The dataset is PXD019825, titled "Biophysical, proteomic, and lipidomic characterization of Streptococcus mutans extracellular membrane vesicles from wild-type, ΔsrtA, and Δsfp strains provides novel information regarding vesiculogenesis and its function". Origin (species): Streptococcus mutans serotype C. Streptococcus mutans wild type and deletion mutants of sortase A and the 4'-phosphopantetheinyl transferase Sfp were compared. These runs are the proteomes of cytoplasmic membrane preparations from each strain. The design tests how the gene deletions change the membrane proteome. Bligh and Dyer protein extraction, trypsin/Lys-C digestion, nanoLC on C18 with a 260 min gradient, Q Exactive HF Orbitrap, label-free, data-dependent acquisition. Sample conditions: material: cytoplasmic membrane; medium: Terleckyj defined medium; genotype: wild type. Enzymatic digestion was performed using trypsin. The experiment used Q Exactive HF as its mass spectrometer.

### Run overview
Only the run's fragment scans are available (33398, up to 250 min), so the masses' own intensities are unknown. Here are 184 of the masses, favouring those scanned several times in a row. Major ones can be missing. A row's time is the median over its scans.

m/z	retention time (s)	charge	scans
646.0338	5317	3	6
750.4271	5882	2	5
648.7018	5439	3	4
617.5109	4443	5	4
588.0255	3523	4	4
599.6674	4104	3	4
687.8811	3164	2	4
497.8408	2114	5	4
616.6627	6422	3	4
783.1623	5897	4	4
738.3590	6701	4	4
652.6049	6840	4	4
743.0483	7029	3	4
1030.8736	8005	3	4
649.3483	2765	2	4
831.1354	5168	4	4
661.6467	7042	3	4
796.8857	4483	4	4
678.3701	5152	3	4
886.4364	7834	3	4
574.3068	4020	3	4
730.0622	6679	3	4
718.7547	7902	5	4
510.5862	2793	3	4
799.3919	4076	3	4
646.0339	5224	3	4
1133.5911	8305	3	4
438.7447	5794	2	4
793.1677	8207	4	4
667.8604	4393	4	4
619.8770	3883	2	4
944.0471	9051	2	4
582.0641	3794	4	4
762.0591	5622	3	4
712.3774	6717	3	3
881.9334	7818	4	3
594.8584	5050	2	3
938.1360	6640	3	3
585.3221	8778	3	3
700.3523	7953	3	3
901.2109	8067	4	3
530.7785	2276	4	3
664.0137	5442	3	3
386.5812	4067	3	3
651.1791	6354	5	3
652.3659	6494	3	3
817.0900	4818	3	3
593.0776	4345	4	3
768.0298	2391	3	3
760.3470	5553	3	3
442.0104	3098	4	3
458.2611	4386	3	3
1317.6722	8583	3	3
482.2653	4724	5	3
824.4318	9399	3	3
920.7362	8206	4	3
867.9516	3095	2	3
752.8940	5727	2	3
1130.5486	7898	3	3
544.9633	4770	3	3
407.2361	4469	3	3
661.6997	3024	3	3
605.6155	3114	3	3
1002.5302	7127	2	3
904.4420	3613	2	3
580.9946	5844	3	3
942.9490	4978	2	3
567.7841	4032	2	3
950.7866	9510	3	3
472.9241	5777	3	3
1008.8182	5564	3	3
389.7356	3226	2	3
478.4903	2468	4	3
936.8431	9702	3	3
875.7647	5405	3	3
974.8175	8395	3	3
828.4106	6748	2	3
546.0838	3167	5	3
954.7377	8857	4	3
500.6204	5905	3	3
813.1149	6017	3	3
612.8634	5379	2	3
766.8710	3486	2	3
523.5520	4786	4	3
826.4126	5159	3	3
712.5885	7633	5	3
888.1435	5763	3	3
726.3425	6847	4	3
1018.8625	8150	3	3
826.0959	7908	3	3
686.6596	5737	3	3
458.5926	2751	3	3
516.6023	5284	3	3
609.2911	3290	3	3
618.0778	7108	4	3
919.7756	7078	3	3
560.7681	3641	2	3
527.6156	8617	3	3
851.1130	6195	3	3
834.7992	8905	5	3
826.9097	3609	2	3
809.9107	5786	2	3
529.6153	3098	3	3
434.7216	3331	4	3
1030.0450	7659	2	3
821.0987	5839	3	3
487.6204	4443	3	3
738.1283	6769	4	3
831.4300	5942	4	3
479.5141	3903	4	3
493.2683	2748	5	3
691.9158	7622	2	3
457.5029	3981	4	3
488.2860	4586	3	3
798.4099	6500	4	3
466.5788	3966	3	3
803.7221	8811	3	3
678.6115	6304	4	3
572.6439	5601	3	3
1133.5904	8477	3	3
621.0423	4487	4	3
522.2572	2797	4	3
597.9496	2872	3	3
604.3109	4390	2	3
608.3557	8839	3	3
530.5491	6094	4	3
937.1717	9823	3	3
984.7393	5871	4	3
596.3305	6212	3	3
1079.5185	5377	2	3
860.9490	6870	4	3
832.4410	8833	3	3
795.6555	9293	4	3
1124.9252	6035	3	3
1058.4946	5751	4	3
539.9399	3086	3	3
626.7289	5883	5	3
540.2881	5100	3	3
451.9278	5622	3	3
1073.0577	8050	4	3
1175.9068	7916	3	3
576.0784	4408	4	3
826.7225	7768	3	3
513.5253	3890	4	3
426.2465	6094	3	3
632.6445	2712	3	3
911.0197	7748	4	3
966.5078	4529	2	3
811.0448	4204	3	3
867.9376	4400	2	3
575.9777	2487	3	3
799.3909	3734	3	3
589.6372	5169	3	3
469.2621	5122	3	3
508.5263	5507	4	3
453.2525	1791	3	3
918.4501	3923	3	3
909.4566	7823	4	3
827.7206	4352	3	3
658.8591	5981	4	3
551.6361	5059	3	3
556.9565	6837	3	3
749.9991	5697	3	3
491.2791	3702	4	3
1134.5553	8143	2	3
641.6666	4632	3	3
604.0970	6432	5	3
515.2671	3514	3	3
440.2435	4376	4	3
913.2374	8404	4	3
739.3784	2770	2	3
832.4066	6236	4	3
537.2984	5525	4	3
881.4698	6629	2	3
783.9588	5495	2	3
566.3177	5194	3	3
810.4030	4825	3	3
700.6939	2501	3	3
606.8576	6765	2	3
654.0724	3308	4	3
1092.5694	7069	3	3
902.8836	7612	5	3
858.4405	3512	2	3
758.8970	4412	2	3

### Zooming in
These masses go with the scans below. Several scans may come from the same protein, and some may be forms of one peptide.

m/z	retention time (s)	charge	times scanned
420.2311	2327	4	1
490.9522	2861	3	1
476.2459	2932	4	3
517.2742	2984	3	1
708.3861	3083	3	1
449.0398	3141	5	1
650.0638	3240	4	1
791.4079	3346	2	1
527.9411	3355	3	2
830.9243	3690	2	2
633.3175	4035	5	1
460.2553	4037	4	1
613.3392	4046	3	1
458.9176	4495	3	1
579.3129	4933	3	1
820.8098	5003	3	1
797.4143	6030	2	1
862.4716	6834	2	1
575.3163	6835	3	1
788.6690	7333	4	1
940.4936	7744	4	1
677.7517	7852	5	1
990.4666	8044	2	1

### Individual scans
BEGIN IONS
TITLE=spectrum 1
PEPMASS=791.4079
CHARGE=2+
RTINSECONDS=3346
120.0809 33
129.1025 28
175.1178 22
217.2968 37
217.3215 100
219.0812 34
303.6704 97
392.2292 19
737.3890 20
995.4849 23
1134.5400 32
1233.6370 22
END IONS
Ions assigned:
175.12 → y1+ +R
737.39 → y7+
995.48 → y9+ +EE
219.08 → b2+ +SM
1134.54 → y10-NH3+
1233.64 → y11-NH3+
120.08 → imm F
Best hit: SMIVREESLAGFSR
Confidence: fairly high
Source protein: Ribonuclease 3 (rnc, Q8DT66)

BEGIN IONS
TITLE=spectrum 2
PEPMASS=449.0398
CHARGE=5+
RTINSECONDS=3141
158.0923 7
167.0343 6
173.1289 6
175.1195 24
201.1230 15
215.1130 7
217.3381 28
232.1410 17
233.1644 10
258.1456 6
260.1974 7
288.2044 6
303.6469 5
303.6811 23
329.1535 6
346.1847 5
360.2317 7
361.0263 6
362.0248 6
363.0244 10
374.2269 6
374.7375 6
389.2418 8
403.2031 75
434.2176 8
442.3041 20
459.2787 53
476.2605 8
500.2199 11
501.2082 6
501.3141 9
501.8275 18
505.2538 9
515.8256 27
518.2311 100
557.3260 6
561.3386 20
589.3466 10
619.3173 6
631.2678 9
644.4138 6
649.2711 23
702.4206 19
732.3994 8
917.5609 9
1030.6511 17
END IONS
Ions assigned: -
Best hit: not identified
Several fragments fit a peptide of similar m/z: LSKIPAHIGIIMDGNGR, charge 4, m/z 448.75; its peaks: y1+ 175.12, b2+ 201.12, y2+ 232.14, y3+ 346.18, y4+ 403.20, b4+ 442.30, y5+ 518.23, y6+ 649.27, b9+ 917.56

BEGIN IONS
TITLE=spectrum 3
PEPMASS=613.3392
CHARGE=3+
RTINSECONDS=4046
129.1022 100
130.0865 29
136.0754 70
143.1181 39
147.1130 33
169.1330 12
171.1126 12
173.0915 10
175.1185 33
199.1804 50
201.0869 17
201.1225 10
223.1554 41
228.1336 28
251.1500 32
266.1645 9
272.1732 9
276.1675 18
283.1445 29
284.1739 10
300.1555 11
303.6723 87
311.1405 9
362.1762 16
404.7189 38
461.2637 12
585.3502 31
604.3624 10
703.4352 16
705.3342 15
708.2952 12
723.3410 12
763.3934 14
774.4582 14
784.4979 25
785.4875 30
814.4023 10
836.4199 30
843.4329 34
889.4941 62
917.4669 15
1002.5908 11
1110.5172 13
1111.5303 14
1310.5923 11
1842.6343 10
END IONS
Ions assigned:
147.11 → y1+ +K
604.36 → y5+
703.44 → y6+ +V
774.46 → y7+ +A
889.49 → y8+ +D
1002.59 → y9+ +I
251.15 → b2+ +HI
723.34 → b6+
362.18 → b6++
836.42 → b7+ +I
129.10 → y1-H2O+
130.09 → y1-NH3+
705.33 → b6-H2O+
223.16 → a2+
300.16 → IDA internal
Best hit: HINKDDIIDAVKESLK
Confidence: high
Source protein: Transcription termination/antitermination protein NusA (nusA, A0AAX1K075)

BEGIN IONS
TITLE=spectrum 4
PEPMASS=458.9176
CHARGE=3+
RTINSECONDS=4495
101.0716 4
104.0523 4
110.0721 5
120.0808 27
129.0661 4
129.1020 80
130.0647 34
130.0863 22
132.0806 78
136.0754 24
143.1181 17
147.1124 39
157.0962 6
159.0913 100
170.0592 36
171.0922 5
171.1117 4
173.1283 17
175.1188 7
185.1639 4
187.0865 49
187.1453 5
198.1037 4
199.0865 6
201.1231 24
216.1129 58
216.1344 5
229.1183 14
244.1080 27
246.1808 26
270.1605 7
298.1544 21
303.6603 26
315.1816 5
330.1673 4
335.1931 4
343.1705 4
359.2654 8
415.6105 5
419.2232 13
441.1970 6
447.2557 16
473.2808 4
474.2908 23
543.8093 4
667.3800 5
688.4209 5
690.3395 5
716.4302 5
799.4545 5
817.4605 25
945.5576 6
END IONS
Ions assigned:
147.11 → y1+ +K
246.18 → y2+ +V
359.27 → y3+ +I
474.29 → y4+ +D
688.42 → y6+ +TI
817.46 → y7+ +E
945.56 → y8+ +K
473.28 → y8++
244.11 → b2+ +GW
129.10 → y1-H2O+
130.09 → y1-NH3+
799.45 → y7-H2O+
216.11 → a2+
330.17 → TID internal
159.09 → imm W
Best hit: GWWKETIDIVK
Confidence: high
Source protein: Serine acetyltransferase (cysE, A0AAX1K2D5)

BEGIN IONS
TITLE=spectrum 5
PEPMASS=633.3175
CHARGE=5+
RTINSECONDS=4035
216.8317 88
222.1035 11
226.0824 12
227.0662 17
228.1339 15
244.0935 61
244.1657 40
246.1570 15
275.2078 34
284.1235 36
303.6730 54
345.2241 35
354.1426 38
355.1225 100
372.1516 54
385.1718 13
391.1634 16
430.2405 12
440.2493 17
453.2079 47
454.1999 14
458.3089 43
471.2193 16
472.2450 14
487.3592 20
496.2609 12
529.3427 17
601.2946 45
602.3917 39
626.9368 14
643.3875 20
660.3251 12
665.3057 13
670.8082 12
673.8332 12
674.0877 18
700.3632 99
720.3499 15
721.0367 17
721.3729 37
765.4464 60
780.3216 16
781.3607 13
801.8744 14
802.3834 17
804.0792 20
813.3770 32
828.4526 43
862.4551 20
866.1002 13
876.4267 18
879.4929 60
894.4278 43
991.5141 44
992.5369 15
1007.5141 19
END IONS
Ions assigned:
244.17 → y2+ +PK
472.25 → y4+ +NN
601.29 → y5+ +E
700.36 → y6+ +V
828.45 → y7+ +K
991.51 → y8+ +Y
496.26 → y8++
721.04 → y18+++
244.09 → b2+ +QD
372.15 → b3+ +Q
471.22 → b4+ +V
226.08 → b2-H2O+
227.07 → b2-NH3+
354.14 → b3-H2O+
355.12 → b3-NH3+
453.21 → b4-H2O+
454.20 → b4-NH3+
228.13 → QV internal
284.12 → PGE internal
385.17 → PGET internal
721.37 → y18+++ isotope
Best hit: QDQVPGETFASHDRIEVYVYKVENNPK
Confidence: fairly high
Source protein: Transcription termination/antitermination protein NusA (nusA, A0AAX1K075)

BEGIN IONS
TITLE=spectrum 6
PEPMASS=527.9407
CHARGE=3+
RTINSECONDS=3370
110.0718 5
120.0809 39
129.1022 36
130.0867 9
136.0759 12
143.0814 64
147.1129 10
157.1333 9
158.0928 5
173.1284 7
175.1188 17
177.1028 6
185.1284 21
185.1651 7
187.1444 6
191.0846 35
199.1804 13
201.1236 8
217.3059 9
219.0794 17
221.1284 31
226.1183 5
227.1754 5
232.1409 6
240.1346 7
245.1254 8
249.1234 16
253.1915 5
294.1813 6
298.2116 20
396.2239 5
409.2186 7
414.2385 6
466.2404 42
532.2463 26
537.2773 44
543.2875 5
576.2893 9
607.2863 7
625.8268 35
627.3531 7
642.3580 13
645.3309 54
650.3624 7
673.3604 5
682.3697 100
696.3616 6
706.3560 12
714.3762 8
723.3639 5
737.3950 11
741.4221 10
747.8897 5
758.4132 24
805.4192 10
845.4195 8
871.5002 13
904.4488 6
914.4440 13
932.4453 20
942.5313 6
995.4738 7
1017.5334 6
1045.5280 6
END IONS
The same neutral mass as scan 1, in a different charge state and at about the same time. Shared peaks include scan 1's b2+, y1+, y7+ and y9+.
Ions assigned:
175.12 → y1+ +R
409.22 → y3+ +FS
466.24 → y4+ +G
537.28 → y5+ +A
650.36 → y6+ +L
737.40 → y7+ +S
995.47 → y9+ +EE
576.29 → y10++ +R
625.83 → y11++ +V
682.37 → y12++ +I
747.89 → y13++ +M
219.08 → b2+ +SM
845.42 → b7+
932.45 → b8+ +S
1045.53 → b9+ +L
158.09 → y1-NH3+
245.13 → y2-NH3+
673.36 → y12-H2O++
914.44 → b8-H2O+
191.08 → a2+
904.45 → a8+
1017.53 → a9+
157.13 → LA-CO internal
173.13 → SL-CO internal
185.13 → LA internal
201.12 → SL internal
120.08 → imm F
Best hit: SMIVREESLAGFSR
Confidence: high
Source protein: Ribonuclease 3 (rnc, Q8DT66)

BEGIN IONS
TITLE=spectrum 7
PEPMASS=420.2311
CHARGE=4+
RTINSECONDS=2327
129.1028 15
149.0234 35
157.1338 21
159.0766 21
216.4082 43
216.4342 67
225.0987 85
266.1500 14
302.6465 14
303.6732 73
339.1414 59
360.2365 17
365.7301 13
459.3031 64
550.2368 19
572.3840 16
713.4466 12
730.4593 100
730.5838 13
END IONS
Ions assigned:
360.24 → y3+ +GRK
459.30 → y4+ +V
572.38 → y5+ +I
730.46 → y7+ +GT
365.73 → y7++
225.10 → b2+ +SH
339.14 → b3+ +N
550.24 → b5+ +PN
129.10 → y1-H2O+
159.08 → GT internal
Best hit: SHNPNVDAIGTIVGRK
Confidence: fairly high
Source protein: Transcription termination/antitermination protein NusA (nusA, A0AAX1K075)

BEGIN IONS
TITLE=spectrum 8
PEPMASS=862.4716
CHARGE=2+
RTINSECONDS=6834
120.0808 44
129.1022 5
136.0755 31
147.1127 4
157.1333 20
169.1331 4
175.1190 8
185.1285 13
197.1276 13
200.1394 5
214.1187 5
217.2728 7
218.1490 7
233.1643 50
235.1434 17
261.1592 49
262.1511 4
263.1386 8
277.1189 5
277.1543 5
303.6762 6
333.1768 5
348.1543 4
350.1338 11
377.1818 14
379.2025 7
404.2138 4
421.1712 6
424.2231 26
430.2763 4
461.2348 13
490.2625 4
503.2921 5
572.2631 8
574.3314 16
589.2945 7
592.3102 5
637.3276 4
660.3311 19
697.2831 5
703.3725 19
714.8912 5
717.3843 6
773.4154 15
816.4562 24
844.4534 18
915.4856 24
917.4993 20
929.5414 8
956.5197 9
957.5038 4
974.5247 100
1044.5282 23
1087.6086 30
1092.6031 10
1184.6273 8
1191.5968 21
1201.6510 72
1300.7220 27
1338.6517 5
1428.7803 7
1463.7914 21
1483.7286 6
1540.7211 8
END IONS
Ions assigned:
175.12 → y1+ +R
262.15 → y2+ +S
503.29 → y4+ +QL
574.33 → y5+ +A
703.37 → y6+ +E
816.46 → y7+ +I
917.50 → y8+ +T
974.52 → y9+ +G
1087.61 → y10+ +L
1201.65 → y11+ +N
1300.72 → y12+ +V
1463.79 → y13+ +Y
261.16 → b2+ +FI
424.22 → b3+ +Y
637.33 → b5+ +VN
956.52 → y9-H2O+
957.50 → y9-NH3+
1184.63 → y11-NH3+
233.16 → a2+
214.12 → VN internal
235.14 → YV-CO internal
263.14 → YV internal
277.15 → IY internal
377.18 → YVN internal
490.26 → IYVN internal
120.08 → imm F
136.08 → imm Y
Best hit: FIYVNLGTIEAQLSR
Confidence: high
Source protein: Transcription termination/antitermination protein NusA (nusA, A0AAX1K075)

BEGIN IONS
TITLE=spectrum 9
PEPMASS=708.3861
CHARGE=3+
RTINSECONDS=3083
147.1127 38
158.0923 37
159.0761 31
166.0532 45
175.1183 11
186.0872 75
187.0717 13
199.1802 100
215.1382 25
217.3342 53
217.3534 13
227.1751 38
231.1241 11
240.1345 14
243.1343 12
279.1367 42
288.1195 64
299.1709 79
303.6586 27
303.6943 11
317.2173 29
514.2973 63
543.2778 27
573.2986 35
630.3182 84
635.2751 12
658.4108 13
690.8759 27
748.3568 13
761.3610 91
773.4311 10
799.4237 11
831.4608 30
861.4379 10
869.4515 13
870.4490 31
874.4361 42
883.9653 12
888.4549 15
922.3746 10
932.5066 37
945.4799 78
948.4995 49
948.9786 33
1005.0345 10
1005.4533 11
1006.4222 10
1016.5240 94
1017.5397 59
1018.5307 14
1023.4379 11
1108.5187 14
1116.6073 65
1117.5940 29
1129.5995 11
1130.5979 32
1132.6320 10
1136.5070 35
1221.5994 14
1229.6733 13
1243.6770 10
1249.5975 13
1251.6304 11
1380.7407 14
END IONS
Ions assigned:
147.11 → y1+ +K
317.22 → y3+ +AV
658.41 → y6+ +IID
773.43 → y7+ +D
888.45 → y8+ +D
1130.60 → y10+ +NK
1243.68 → y11+ +I
1380.74 → y12+ +H
690.88 → y12++
883.97 → y15++ +EEK
948.50 → y16++ +E
1005.03 → y17++ +L
227.18 → b2+ +IL
870.45 → y8-H2O+
861.44 → b7-H2O+
199.18 → a2+
Best hit: ILEEEKHINKDDIIDAVK via the M+1 peak
Confidence: high
Source protein: Transcription termination/antitermination protein NusA (nusA, A0AAX1K075)

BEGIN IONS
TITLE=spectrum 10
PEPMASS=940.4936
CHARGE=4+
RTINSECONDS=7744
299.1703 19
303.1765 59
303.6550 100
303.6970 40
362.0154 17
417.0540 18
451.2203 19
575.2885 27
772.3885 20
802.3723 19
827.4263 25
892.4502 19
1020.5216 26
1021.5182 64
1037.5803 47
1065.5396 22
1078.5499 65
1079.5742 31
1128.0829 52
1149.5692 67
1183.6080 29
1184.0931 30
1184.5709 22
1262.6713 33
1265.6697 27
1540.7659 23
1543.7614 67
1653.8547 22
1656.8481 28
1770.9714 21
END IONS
Ions assigned:
1037.58 → y10+
1265.67 → y12+ +EV
1543.76 → y14+ +DY
772.39 → y14++
1656.85 → y15+ +I
1078.55 → y20++
1128.08 → y21++ +V
1020.52 → b9+
1149.57 → b10+ +E
575.29 → b10++
1262.67 → b11+ +L
1183.61 → y22-NH3++
1021.52 → b9+ isotope
Best hit: VTDYKTALQELLQVDGDVLIDYEVLKESGPAHAK via the M+1 peak
Confidence: fairly high
Source protein: Ribonuclease 3 (rnc, Q8DT66)

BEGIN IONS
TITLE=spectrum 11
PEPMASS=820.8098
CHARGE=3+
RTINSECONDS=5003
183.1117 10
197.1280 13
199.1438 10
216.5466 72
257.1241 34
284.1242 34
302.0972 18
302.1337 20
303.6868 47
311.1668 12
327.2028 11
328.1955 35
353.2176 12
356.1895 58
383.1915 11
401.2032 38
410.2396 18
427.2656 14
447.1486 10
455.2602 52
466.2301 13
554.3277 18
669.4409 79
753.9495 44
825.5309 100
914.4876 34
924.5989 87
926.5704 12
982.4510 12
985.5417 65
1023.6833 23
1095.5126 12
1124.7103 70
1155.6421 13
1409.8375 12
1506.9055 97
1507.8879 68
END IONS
Ions assigned:
669.44 → y6+
825.53 → y8+ +GV
924.60 → y9+ +V
1023.68 → y10+ +V
1124.71 → y11+ +T
1409.84 → y14+ +ADV
1506.91 → y15+ +P
753.95 → y15++
356.19 → b5+
455.26 → b6+ +V
554.33 → b7+ +V
328.20 → a5+
427.27 → a6+
197.13 → VP internal
199.14 → VV internal
257.12 → GAGA internal
284.12 → PAD internal
302.13 → VSD internal
327.20 → GAVV internal
353.22 → VGVP internal
383.19 → DVPA internal
401.20 → VVSD internal
Best hit: VGAGAVVVSDVPADVTVVGVPAKVVR
Confidence: fairly high
Source protein: Serine acetyltransferase (cysE, A0AAX1K2D5)

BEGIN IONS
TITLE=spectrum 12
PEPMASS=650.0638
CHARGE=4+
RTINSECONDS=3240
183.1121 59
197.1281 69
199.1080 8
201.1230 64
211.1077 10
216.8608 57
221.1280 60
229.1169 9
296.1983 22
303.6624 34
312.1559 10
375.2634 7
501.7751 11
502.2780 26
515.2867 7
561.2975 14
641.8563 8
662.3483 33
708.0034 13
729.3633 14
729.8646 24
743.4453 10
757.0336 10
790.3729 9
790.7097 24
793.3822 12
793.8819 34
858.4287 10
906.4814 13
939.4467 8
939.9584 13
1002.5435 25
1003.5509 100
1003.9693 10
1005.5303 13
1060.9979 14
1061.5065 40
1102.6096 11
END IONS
Ions assigned:
561.30 → y5+
662.35 → y6+ +T
793.38 → y7+ +M
906.48 → y8+ +I
729.36 → y12++
793.88 → y13++ +E
939.45 → y15++ +YK
1003.97 → y16++ +E
1061.00 → y17++ +N
790.37 → y19+++ +TF
229.12 → b2+ +EV
211.11 → b2-H2O+
312.16 → b3-H2O+
201.12 → a2+
790.71 → y19+++ isotope
Best hit: EVTFNEYKEHEREIMTGTVER
Confidence: high
Source protein: Transcription termination/antitermination protein NusA (nusA, A0AAX1K075)

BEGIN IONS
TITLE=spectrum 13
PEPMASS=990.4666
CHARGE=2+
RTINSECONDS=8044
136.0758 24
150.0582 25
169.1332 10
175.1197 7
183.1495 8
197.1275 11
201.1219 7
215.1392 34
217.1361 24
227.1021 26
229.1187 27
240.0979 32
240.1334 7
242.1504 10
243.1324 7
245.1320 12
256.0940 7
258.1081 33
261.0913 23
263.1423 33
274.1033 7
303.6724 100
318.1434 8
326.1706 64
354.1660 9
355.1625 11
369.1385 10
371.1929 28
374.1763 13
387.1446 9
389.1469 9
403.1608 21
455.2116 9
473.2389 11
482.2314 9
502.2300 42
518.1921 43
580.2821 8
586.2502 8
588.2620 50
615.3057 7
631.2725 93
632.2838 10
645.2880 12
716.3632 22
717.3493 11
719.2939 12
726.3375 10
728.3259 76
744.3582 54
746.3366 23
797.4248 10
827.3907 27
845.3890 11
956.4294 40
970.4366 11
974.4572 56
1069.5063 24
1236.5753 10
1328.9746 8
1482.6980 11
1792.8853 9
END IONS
Ions assigned:
150.06 → y1+ +M
263.14 → y2+ +I
1236.58 → y11+
245.13 → b2+ +IM
374.18 → b3+ +E
502.23 → b4+ +Q
631.27 → b5+ +E
744.36 → b6+ +I
970.44 → b8+ +PE
1069.51 → b9+ +V
473.24 → y4-H2O+
746.34 → y7-H2O+
726.34 → b6-H2O+
217.14 → a2+
716.36 → a6+
256.09 → DGT-H2O internal
274.10 → DGT internal
326.17 → PEV internal
371.19 → QEI internal
389.15 → MEQ internal
518.19 → MEQE internal
588.26 → PEVFD internal
645.29 → PEVFDG internal
Best hit: IMEQEIPEVFDGTVEIM
Confidence: high
Source protein: Transcription termination/antitermination protein NusA (nusA, A0AAX1K075)

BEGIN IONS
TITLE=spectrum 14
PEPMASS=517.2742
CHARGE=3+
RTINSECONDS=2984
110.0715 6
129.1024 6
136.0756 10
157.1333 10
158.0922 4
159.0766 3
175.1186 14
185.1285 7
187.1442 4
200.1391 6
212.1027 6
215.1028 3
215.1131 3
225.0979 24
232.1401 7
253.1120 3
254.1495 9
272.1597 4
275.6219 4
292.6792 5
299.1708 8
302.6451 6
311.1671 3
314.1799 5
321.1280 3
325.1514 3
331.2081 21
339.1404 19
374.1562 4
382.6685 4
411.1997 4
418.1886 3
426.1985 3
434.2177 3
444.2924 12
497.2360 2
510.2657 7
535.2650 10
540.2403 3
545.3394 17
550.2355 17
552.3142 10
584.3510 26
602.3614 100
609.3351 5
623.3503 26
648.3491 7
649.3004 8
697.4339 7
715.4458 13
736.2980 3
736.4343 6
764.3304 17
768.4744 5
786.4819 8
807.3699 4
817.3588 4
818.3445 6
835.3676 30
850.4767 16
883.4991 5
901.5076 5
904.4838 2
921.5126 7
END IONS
Against scan 7, the neutral mass is about 128.09 Da lighter. Recurring here: that scan's b2+, b3+ and b5+. Moved by the same mass: scan 7's y3+ to 232.14 (y2+ here), y4+ to 331.21 (y3+ here), y5+ to 444.29 (y4+ here), y7+ to 602.36 (y6+ here).
Ions assigned:
175.12 → y1+ +R
232.14 → y2+ +G
331.21 → y3+ +V
444.29 → y4+ +I
545.34 → y5+ +T
602.36 → y6+ +G
715.45 → y7+ +I
786.48 → y8+ +A
901.51 → y9+ +D
225.10 → b2+ +SH
339.14 → b3+ +N
550.24 → b5+ +PN
275.62 → b5++
649.30 → b6+ +V
764.33 → b7+ +D
382.67 → b7++
835.37 → b8+ +A
418.19 → b8++
158.09 → y1-NH3+
215.11 → y2-NH3+
314.18 → y3-NH3+
584.35 → y6-H2O+
292.68 → y6-H2O++
697.43 → y7-H2O+
768.47 → y8-H2O+
883.50 → y9-H2O+
321.13 → b3-H2O+
374.16 → b7-NH3++
817.36 → b8-H2O+
818.34 → b8-NH3+
807.37 → a8+
157.13 → AI-CO internal
159.08 → GT internal
185.13 → AI internal
212.10 → NP internal
215.10 → VD internal
254.15 → IGT-H2O internal
272.16 → IGT internal
426.20 → PNVD internal
497.24 → PNVDA internal
110.07 → imm H
Best hit: SHNPNVDAIGTIVGR
Confidence: high
Source protein: Transcription termination/antitermination protein NusA (nusA, A0AAX1K075)

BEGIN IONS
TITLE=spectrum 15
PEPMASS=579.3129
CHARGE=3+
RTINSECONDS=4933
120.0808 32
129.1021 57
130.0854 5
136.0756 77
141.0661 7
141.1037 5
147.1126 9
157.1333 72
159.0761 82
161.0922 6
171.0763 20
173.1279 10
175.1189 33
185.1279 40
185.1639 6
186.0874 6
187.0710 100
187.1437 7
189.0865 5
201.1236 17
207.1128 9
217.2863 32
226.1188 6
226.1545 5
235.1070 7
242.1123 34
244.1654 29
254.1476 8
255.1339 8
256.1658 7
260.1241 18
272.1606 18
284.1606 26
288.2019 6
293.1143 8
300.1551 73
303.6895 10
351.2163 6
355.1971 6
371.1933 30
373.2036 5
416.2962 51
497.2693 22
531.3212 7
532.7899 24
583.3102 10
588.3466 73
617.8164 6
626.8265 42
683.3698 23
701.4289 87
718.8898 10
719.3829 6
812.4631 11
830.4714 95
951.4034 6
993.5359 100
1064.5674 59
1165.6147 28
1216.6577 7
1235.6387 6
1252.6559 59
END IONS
Ions assigned:
175.12 → y1+ +R
288.20 → y2+ +I
416.30 → y3+ +K
531.32 → y4+ +D
588.35 → y5+ +G
701.43 → y6+ +L
351.22 → y6++
830.47 → y7+ +E
993.54 → y8+ +Y
497.27 → y8++
1064.57 → y9+ +A
532.79 → y9++
1165.61 → y10+ +T
583.31 → y10++
1252.66 → y11+ +S
626.83 → y11++
683.37 → y12++ +I
718.89 → y13++ +A
187.07 → b2+ +DA
300.16 → b3+ +L
371.19 → b4+ +A
812.46 → y7-H2O+
1235.64 → y11-NH3+
617.82 → y11-H2O++
159.08 → a2+
272.16 → a3+
157.13 → AL-CO internal
161.09 → ST-CO internal
171.08 → ST-H2O internal
173.13 → IS-CO internal
185.13 → AL internal
189.09 → ST internal
201.12 → IS internal
207.11 → AY-CO internal
235.11 → AY internal
242.11 → STA-H2O internal
256.17 → ALA internal
260.12 → STA internal
293.11 → YE internal
136.08 → imm Y
Best hit: DALAISTAYELGDKIR
Confidence: high
Source protein: Transcription termination/antitermination protein NusA (nusA, A0AAX1K075)

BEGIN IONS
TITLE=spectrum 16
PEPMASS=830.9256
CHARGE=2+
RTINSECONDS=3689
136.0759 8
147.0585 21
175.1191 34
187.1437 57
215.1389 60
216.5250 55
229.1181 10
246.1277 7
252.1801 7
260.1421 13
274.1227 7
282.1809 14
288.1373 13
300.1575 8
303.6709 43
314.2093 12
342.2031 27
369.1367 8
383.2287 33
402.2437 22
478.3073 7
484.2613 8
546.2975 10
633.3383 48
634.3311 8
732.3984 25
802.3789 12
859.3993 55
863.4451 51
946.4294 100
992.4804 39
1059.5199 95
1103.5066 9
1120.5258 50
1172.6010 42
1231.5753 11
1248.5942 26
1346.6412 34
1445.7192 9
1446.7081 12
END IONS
Ions assigned:
175.12 → y1+ +R
546.30 → y5+
633.34 → y6+ +S
732.40 → y7+ +V
863.45 → y8+ +M
992.48 → y9+ +E
1120.53 → y10+ +Q
1248.59 → y11+ +Q
229.12 → b2+ +LD
342.20 → b3+ +L
1103.51 → y10-NH3+
1231.58 → y11-NH3+
314.21 → a3+
300.16 → DLA internal
Best hit: LDLAQQEMVSGNSIR
Confidence: fairly high
Source protein: Response regulator transcription factor (IGS65_003560, A0AAX1K4X9)

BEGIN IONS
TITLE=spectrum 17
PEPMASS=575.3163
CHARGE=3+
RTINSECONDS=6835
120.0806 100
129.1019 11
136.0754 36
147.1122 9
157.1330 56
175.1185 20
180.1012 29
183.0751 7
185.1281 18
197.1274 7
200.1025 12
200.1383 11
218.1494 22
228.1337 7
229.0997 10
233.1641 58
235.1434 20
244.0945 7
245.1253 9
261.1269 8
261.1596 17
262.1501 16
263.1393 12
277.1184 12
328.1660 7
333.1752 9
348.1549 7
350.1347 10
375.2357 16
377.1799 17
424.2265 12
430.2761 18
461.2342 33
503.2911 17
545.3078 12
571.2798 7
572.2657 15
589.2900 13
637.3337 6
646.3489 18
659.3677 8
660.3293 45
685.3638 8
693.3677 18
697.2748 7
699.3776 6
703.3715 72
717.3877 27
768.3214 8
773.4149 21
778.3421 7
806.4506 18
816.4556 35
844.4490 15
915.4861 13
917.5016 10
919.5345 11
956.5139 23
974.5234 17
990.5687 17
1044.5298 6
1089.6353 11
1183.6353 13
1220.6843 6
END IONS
The same neutral mass as scan 8, in a different charge state and at about the same time. Recurring here: that scan's b5+, y1+, y2+, y4+, y6+, y7+, y8+ and y9+.
Ions assigned:
175.12 → y1+ +R
262.15 → y2+ +S
375.24 → y3+ +L
503.29 → y4+ +Q
703.37 → y6+ +EA
816.46 → y7+ +I
917.50 → y8+ +T
974.52 → y9+ +G
261.16 → b2+ +FI
424.23 → b3+ +Y
637.33 → b5+ +VN
245.13 → y2-NH3+
685.36 → y6-H2O+
956.51 → y9-H2O+
1183.64 → y11-H2O+
233.16 → a2+
200.10 → AQ internal
200.14 → NL-CO internal
228.13 → NL internal
235.14 → YV-CO internal
263.14 → YV internal
377.18 → YVN internal
120.08 → imm F
136.08 → imm Y
Best hit: FIYVNLGTIEAQLSR
Confidence: high
Source protein: Transcription termination/antitermination protein NusA (nusA, A0AAX1K075)
Likely interfering peptide: IM(+15.99)FPMVALLNEFRK, charge 3, m/z 575.65; its peaks: y1+ 147.11, b2+ 261.13, y5+ 693.37, y6+ 806.45, y7+ 919.53, y8+ 990.57, y9+ 1089.64, y10+ 1220.68

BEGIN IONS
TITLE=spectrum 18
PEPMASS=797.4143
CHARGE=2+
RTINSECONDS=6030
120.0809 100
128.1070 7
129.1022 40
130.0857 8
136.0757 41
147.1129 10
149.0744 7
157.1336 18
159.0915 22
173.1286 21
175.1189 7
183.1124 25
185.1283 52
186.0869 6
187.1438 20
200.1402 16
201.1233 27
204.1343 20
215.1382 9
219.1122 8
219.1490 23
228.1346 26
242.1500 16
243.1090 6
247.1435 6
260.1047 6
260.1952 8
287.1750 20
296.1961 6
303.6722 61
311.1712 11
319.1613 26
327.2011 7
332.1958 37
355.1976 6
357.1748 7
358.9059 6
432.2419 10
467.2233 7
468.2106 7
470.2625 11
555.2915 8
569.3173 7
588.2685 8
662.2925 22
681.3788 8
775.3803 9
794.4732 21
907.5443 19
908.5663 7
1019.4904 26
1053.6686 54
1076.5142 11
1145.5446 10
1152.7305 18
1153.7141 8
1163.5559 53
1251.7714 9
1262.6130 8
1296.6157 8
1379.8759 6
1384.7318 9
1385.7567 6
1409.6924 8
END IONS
Ions assigned: -
Best hit: not identified

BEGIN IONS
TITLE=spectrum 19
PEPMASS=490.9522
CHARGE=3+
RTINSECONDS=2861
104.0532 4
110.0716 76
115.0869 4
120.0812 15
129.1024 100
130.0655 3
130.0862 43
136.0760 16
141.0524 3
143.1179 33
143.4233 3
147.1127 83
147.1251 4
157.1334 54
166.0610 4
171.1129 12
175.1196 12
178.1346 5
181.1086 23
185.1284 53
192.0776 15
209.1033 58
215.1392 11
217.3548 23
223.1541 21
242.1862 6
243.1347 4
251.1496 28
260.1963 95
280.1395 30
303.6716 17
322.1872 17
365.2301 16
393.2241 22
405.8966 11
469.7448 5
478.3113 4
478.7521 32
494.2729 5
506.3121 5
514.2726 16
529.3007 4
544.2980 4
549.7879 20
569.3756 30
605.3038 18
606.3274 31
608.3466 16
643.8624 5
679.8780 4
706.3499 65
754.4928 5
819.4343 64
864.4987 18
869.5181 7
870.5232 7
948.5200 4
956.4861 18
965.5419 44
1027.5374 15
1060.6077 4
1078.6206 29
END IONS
Ions assigned:
147.11 → y1+ +K
260.20 → y2+ +I
864.50 → y7+
965.54 → y8+ +T
1078.62 → y9+ +L
608.35 → y10++ +H
405.90 → y10+++
643.86 → y11++ +A
185.13 → b2+ +LA
393.22 → b4+ +AH
506.31 → b5+ +L
606.33 → b11++
129.10 → y1-H2O+
130.09 → y1-NH3+
242.19 → y2-H2O+
948.52 → y8-NH3+
1060.61 → y9-H2O+
157.13 → a2+
365.23 → a4+
478.31 → a5+
181.11 → AH-CO internal
209.10 → AH internal
215.14 → LT internal
223.15 → HL-CO internal
251.15 → HL internal
280.14 → AAH internal
322.19 → AHL internal
110.07 → imm H
136.08 → imm Y
Best hit: LAAHLTGYRIDIK
Confidence: high
Source protein: Transcription termination/antitermination protein NusA (nusA, A0AAX1K075)

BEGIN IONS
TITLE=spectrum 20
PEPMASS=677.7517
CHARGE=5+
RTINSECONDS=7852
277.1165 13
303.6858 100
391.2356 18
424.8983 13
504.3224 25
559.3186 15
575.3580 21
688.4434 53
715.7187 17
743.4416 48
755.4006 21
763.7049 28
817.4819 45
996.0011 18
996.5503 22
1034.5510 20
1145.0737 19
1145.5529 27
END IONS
Ions assigned: -
Best hit: no confident match

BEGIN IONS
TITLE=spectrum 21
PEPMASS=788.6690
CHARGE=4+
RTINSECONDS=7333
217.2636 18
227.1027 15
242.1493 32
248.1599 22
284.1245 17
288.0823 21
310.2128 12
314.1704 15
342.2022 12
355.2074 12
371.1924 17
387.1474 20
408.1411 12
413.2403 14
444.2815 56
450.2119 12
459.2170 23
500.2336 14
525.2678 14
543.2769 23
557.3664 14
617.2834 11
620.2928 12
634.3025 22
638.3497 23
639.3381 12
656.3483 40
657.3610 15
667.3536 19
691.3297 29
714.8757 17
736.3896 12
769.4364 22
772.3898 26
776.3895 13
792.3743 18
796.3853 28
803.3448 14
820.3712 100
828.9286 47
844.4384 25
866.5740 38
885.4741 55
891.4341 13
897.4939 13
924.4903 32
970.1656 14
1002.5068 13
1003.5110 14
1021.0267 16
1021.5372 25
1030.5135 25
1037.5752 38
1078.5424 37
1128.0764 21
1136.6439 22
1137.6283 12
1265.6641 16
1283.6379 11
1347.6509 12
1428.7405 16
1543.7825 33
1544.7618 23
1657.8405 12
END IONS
Ions assigned:
355.21 → y3+ +HAK
667.35 → y7+
796.39 → y8+ +E
924.49 → y9+ +K
1037.58 → y10+ +L
1136.64 → y11+ +V
1265.66 → y12+ +E
1428.74 → y13+ +Y
714.88 → y13++
1543.78 → y14+ +D
772.39 → y14++
828.93 → y15++ +I
885.47 → y16++ +L
1021.03 → y19++ +GDV
1078.54 → y20++ +D
1128.08 → y21++ +V
543.28 → b5+
656.35 → b6+ +L
769.44 → b7+ +L
897.49 → b8+ +Q
1283.64 → b12+
1002.51 → b28+++
525.27 → b5-H2O+
638.35 → b6-H2O+
639.34 → b6-NH3+
242.15 → LQ internal
288.08 → DGD internal
342.20 → LID internal
371.19 → LQE internal
387.15 → VDGD internal
408.14 → DYE internal
1021.54 → y19++ isotope
Best hit: TALQELLQVDGDVLIDYEVLKESGPAHAK
Confidence: high
Source protein: Ribonuclease 3 (rnc, Q8DT66)

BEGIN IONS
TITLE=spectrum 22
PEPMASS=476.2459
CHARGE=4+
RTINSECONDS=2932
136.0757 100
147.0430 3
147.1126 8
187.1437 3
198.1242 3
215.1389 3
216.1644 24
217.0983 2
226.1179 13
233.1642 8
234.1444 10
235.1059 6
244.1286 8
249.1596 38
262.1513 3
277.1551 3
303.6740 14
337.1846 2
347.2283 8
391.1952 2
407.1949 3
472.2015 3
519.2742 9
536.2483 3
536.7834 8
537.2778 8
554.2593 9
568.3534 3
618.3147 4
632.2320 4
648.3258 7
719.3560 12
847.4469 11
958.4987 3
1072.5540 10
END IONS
Ions assigned:
147.11 → y1+ +K
234.14 → y2+ +S
347.23 → y3+ +L
519.27 → y5+ +GD
648.33 → y6+ +E
719.36 → y7+ +A
847.45 → y8+ +K
1072.55 → y10+ +PQ
536.78 → y10++
618.31 → y11++ +Y
277.16 → b2+ +YL
407.19 → b6-NH3++
249.16 → a2+
198.12 → PQ-CO internal
226.12 → PQ internal
244.13 → DK internal
391.20 → FDK internal
554.26 → FDKY internal
136.08 → imm Y
Best hit: YLFDKYPQKAEGDLSK
Confidence: high
Source protein: Ribonuclease 3 (rnc, Q8DT66)

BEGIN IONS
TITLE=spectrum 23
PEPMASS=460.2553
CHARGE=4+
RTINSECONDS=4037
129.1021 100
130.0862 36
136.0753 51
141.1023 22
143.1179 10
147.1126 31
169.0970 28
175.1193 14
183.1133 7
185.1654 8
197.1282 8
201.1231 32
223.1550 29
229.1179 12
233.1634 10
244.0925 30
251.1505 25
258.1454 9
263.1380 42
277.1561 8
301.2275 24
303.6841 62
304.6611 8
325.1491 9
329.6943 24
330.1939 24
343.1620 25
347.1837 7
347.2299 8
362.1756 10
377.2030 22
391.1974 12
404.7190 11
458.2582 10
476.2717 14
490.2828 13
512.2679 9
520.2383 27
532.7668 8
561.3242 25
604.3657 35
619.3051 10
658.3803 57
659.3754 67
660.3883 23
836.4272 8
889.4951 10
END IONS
The same neutral mass as scan 3, in a different charge state and at about the same time. The peaks in common include that scan's b2+, b6++, b7+, y1+, y5+ and y8+.
Ions assigned:
147.11 → y1+ +K
347.23 → y3+ +SL
476.27 → y4+ +E
604.37 → y5+ +K
889.50 → y8+ +DAV
251.15 → b2+ +HI
304.66 → b5++ +NKD
362.18 → b6++ +D
836.43 → b7+ +I
532.77 → b9++ +ID
129.10 → y1-H2O+
130.09 → y1-NH3+
458.26 → y4-H2O+
347.18 → b3-H2O+
223.16 → a2+
Best hit: HINKDDIIDAVKESLK
Confidence: high
Source protein: Transcription termination/antitermination protein NusA (nusA, A0AAX1K075)
Likely interfering peptide: YLNEVVPALTEK, charge 3, m/z 459.25; its peaks: b2+ 277.16, y3+ 377.20, b3+ 391.20, b4+ 520.24, y5+ 561.32, b5+ 619.31, y6+ 658.38

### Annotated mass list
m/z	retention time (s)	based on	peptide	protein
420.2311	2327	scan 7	SHNPNVDAIGTIVGRK	nusA
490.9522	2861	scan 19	LAAHLTGYRIDIK	nusA
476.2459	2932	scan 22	YLFDKYPQKAEGDLSK	rnc
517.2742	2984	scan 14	SHNPNVDAIGTIVGR	nusA
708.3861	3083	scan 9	ILEEEKHINKDDIIDAVK via the M+1 peak	nusA
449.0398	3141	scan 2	unknown	-
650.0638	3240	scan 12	EVTFNEYKEHEREIMTGTVER	nusA
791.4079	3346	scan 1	SMIVREESLAGFSR	rnc
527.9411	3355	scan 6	SMIVREESLAGFSR	rnc
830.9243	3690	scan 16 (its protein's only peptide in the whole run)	LDLAQQEMVSGNSIR	Response regulator transcription factor (A0AAX1K4X9) (rests on one peptide)
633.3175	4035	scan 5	QDQVPGETFASHDRIEVYVYKVENNPK	nusA
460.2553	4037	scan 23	HINKDDIIDAVKESLK	nusA
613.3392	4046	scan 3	HINKDDIIDAVKESLK	nusA
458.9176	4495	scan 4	GWWKETIDIVK	cysE
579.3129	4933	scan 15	DALAISTAYELGDKIR	nusA
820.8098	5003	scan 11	VGAGAVVVSDVPADVTVVGVPAKVVR	cysE
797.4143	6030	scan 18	unknown	-
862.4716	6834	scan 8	FIYVNLGTIEAQLSR	nusA
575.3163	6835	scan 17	FIYVNLGTIEAQLSR	nusA
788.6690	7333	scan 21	TALQELLQVDGDVLIDYEVLKESGPAHAK	rnc
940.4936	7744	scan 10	VTDYKTALQELLQVDGDVLIDYEVLKESGPAHAK via the M+1 peak	rnc
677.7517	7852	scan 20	unknown	-
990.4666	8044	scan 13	IMEQEIPEVFDGTVEIM	nusA

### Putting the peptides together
- Scans 1, 6, 10, 21 and 22: 4 peptides of Ribonuclease 3 (rnc, Q8DT66). These scans cover residues 61-76, 79-92 and 158-191 of its 231 residues.
- Scans 3, 5, 7, 8, 9, 12, 13, 14, 15, 17, 19 and 23: 10 peptides of Transcription termination/antitermination protein NusA (nusA, A0AAX1K075). These scans cover residues 11-32, 79-94, 124-144, 149-190, 207-223, 239-254 and 341-353 of its 397 residues.
- Scans 4 and 11: 2 peptides of Serine acetyltransferase (cysE, A0AAX1K2D5). These scans cover residues 2-12 and 143-168 of its 205 residues.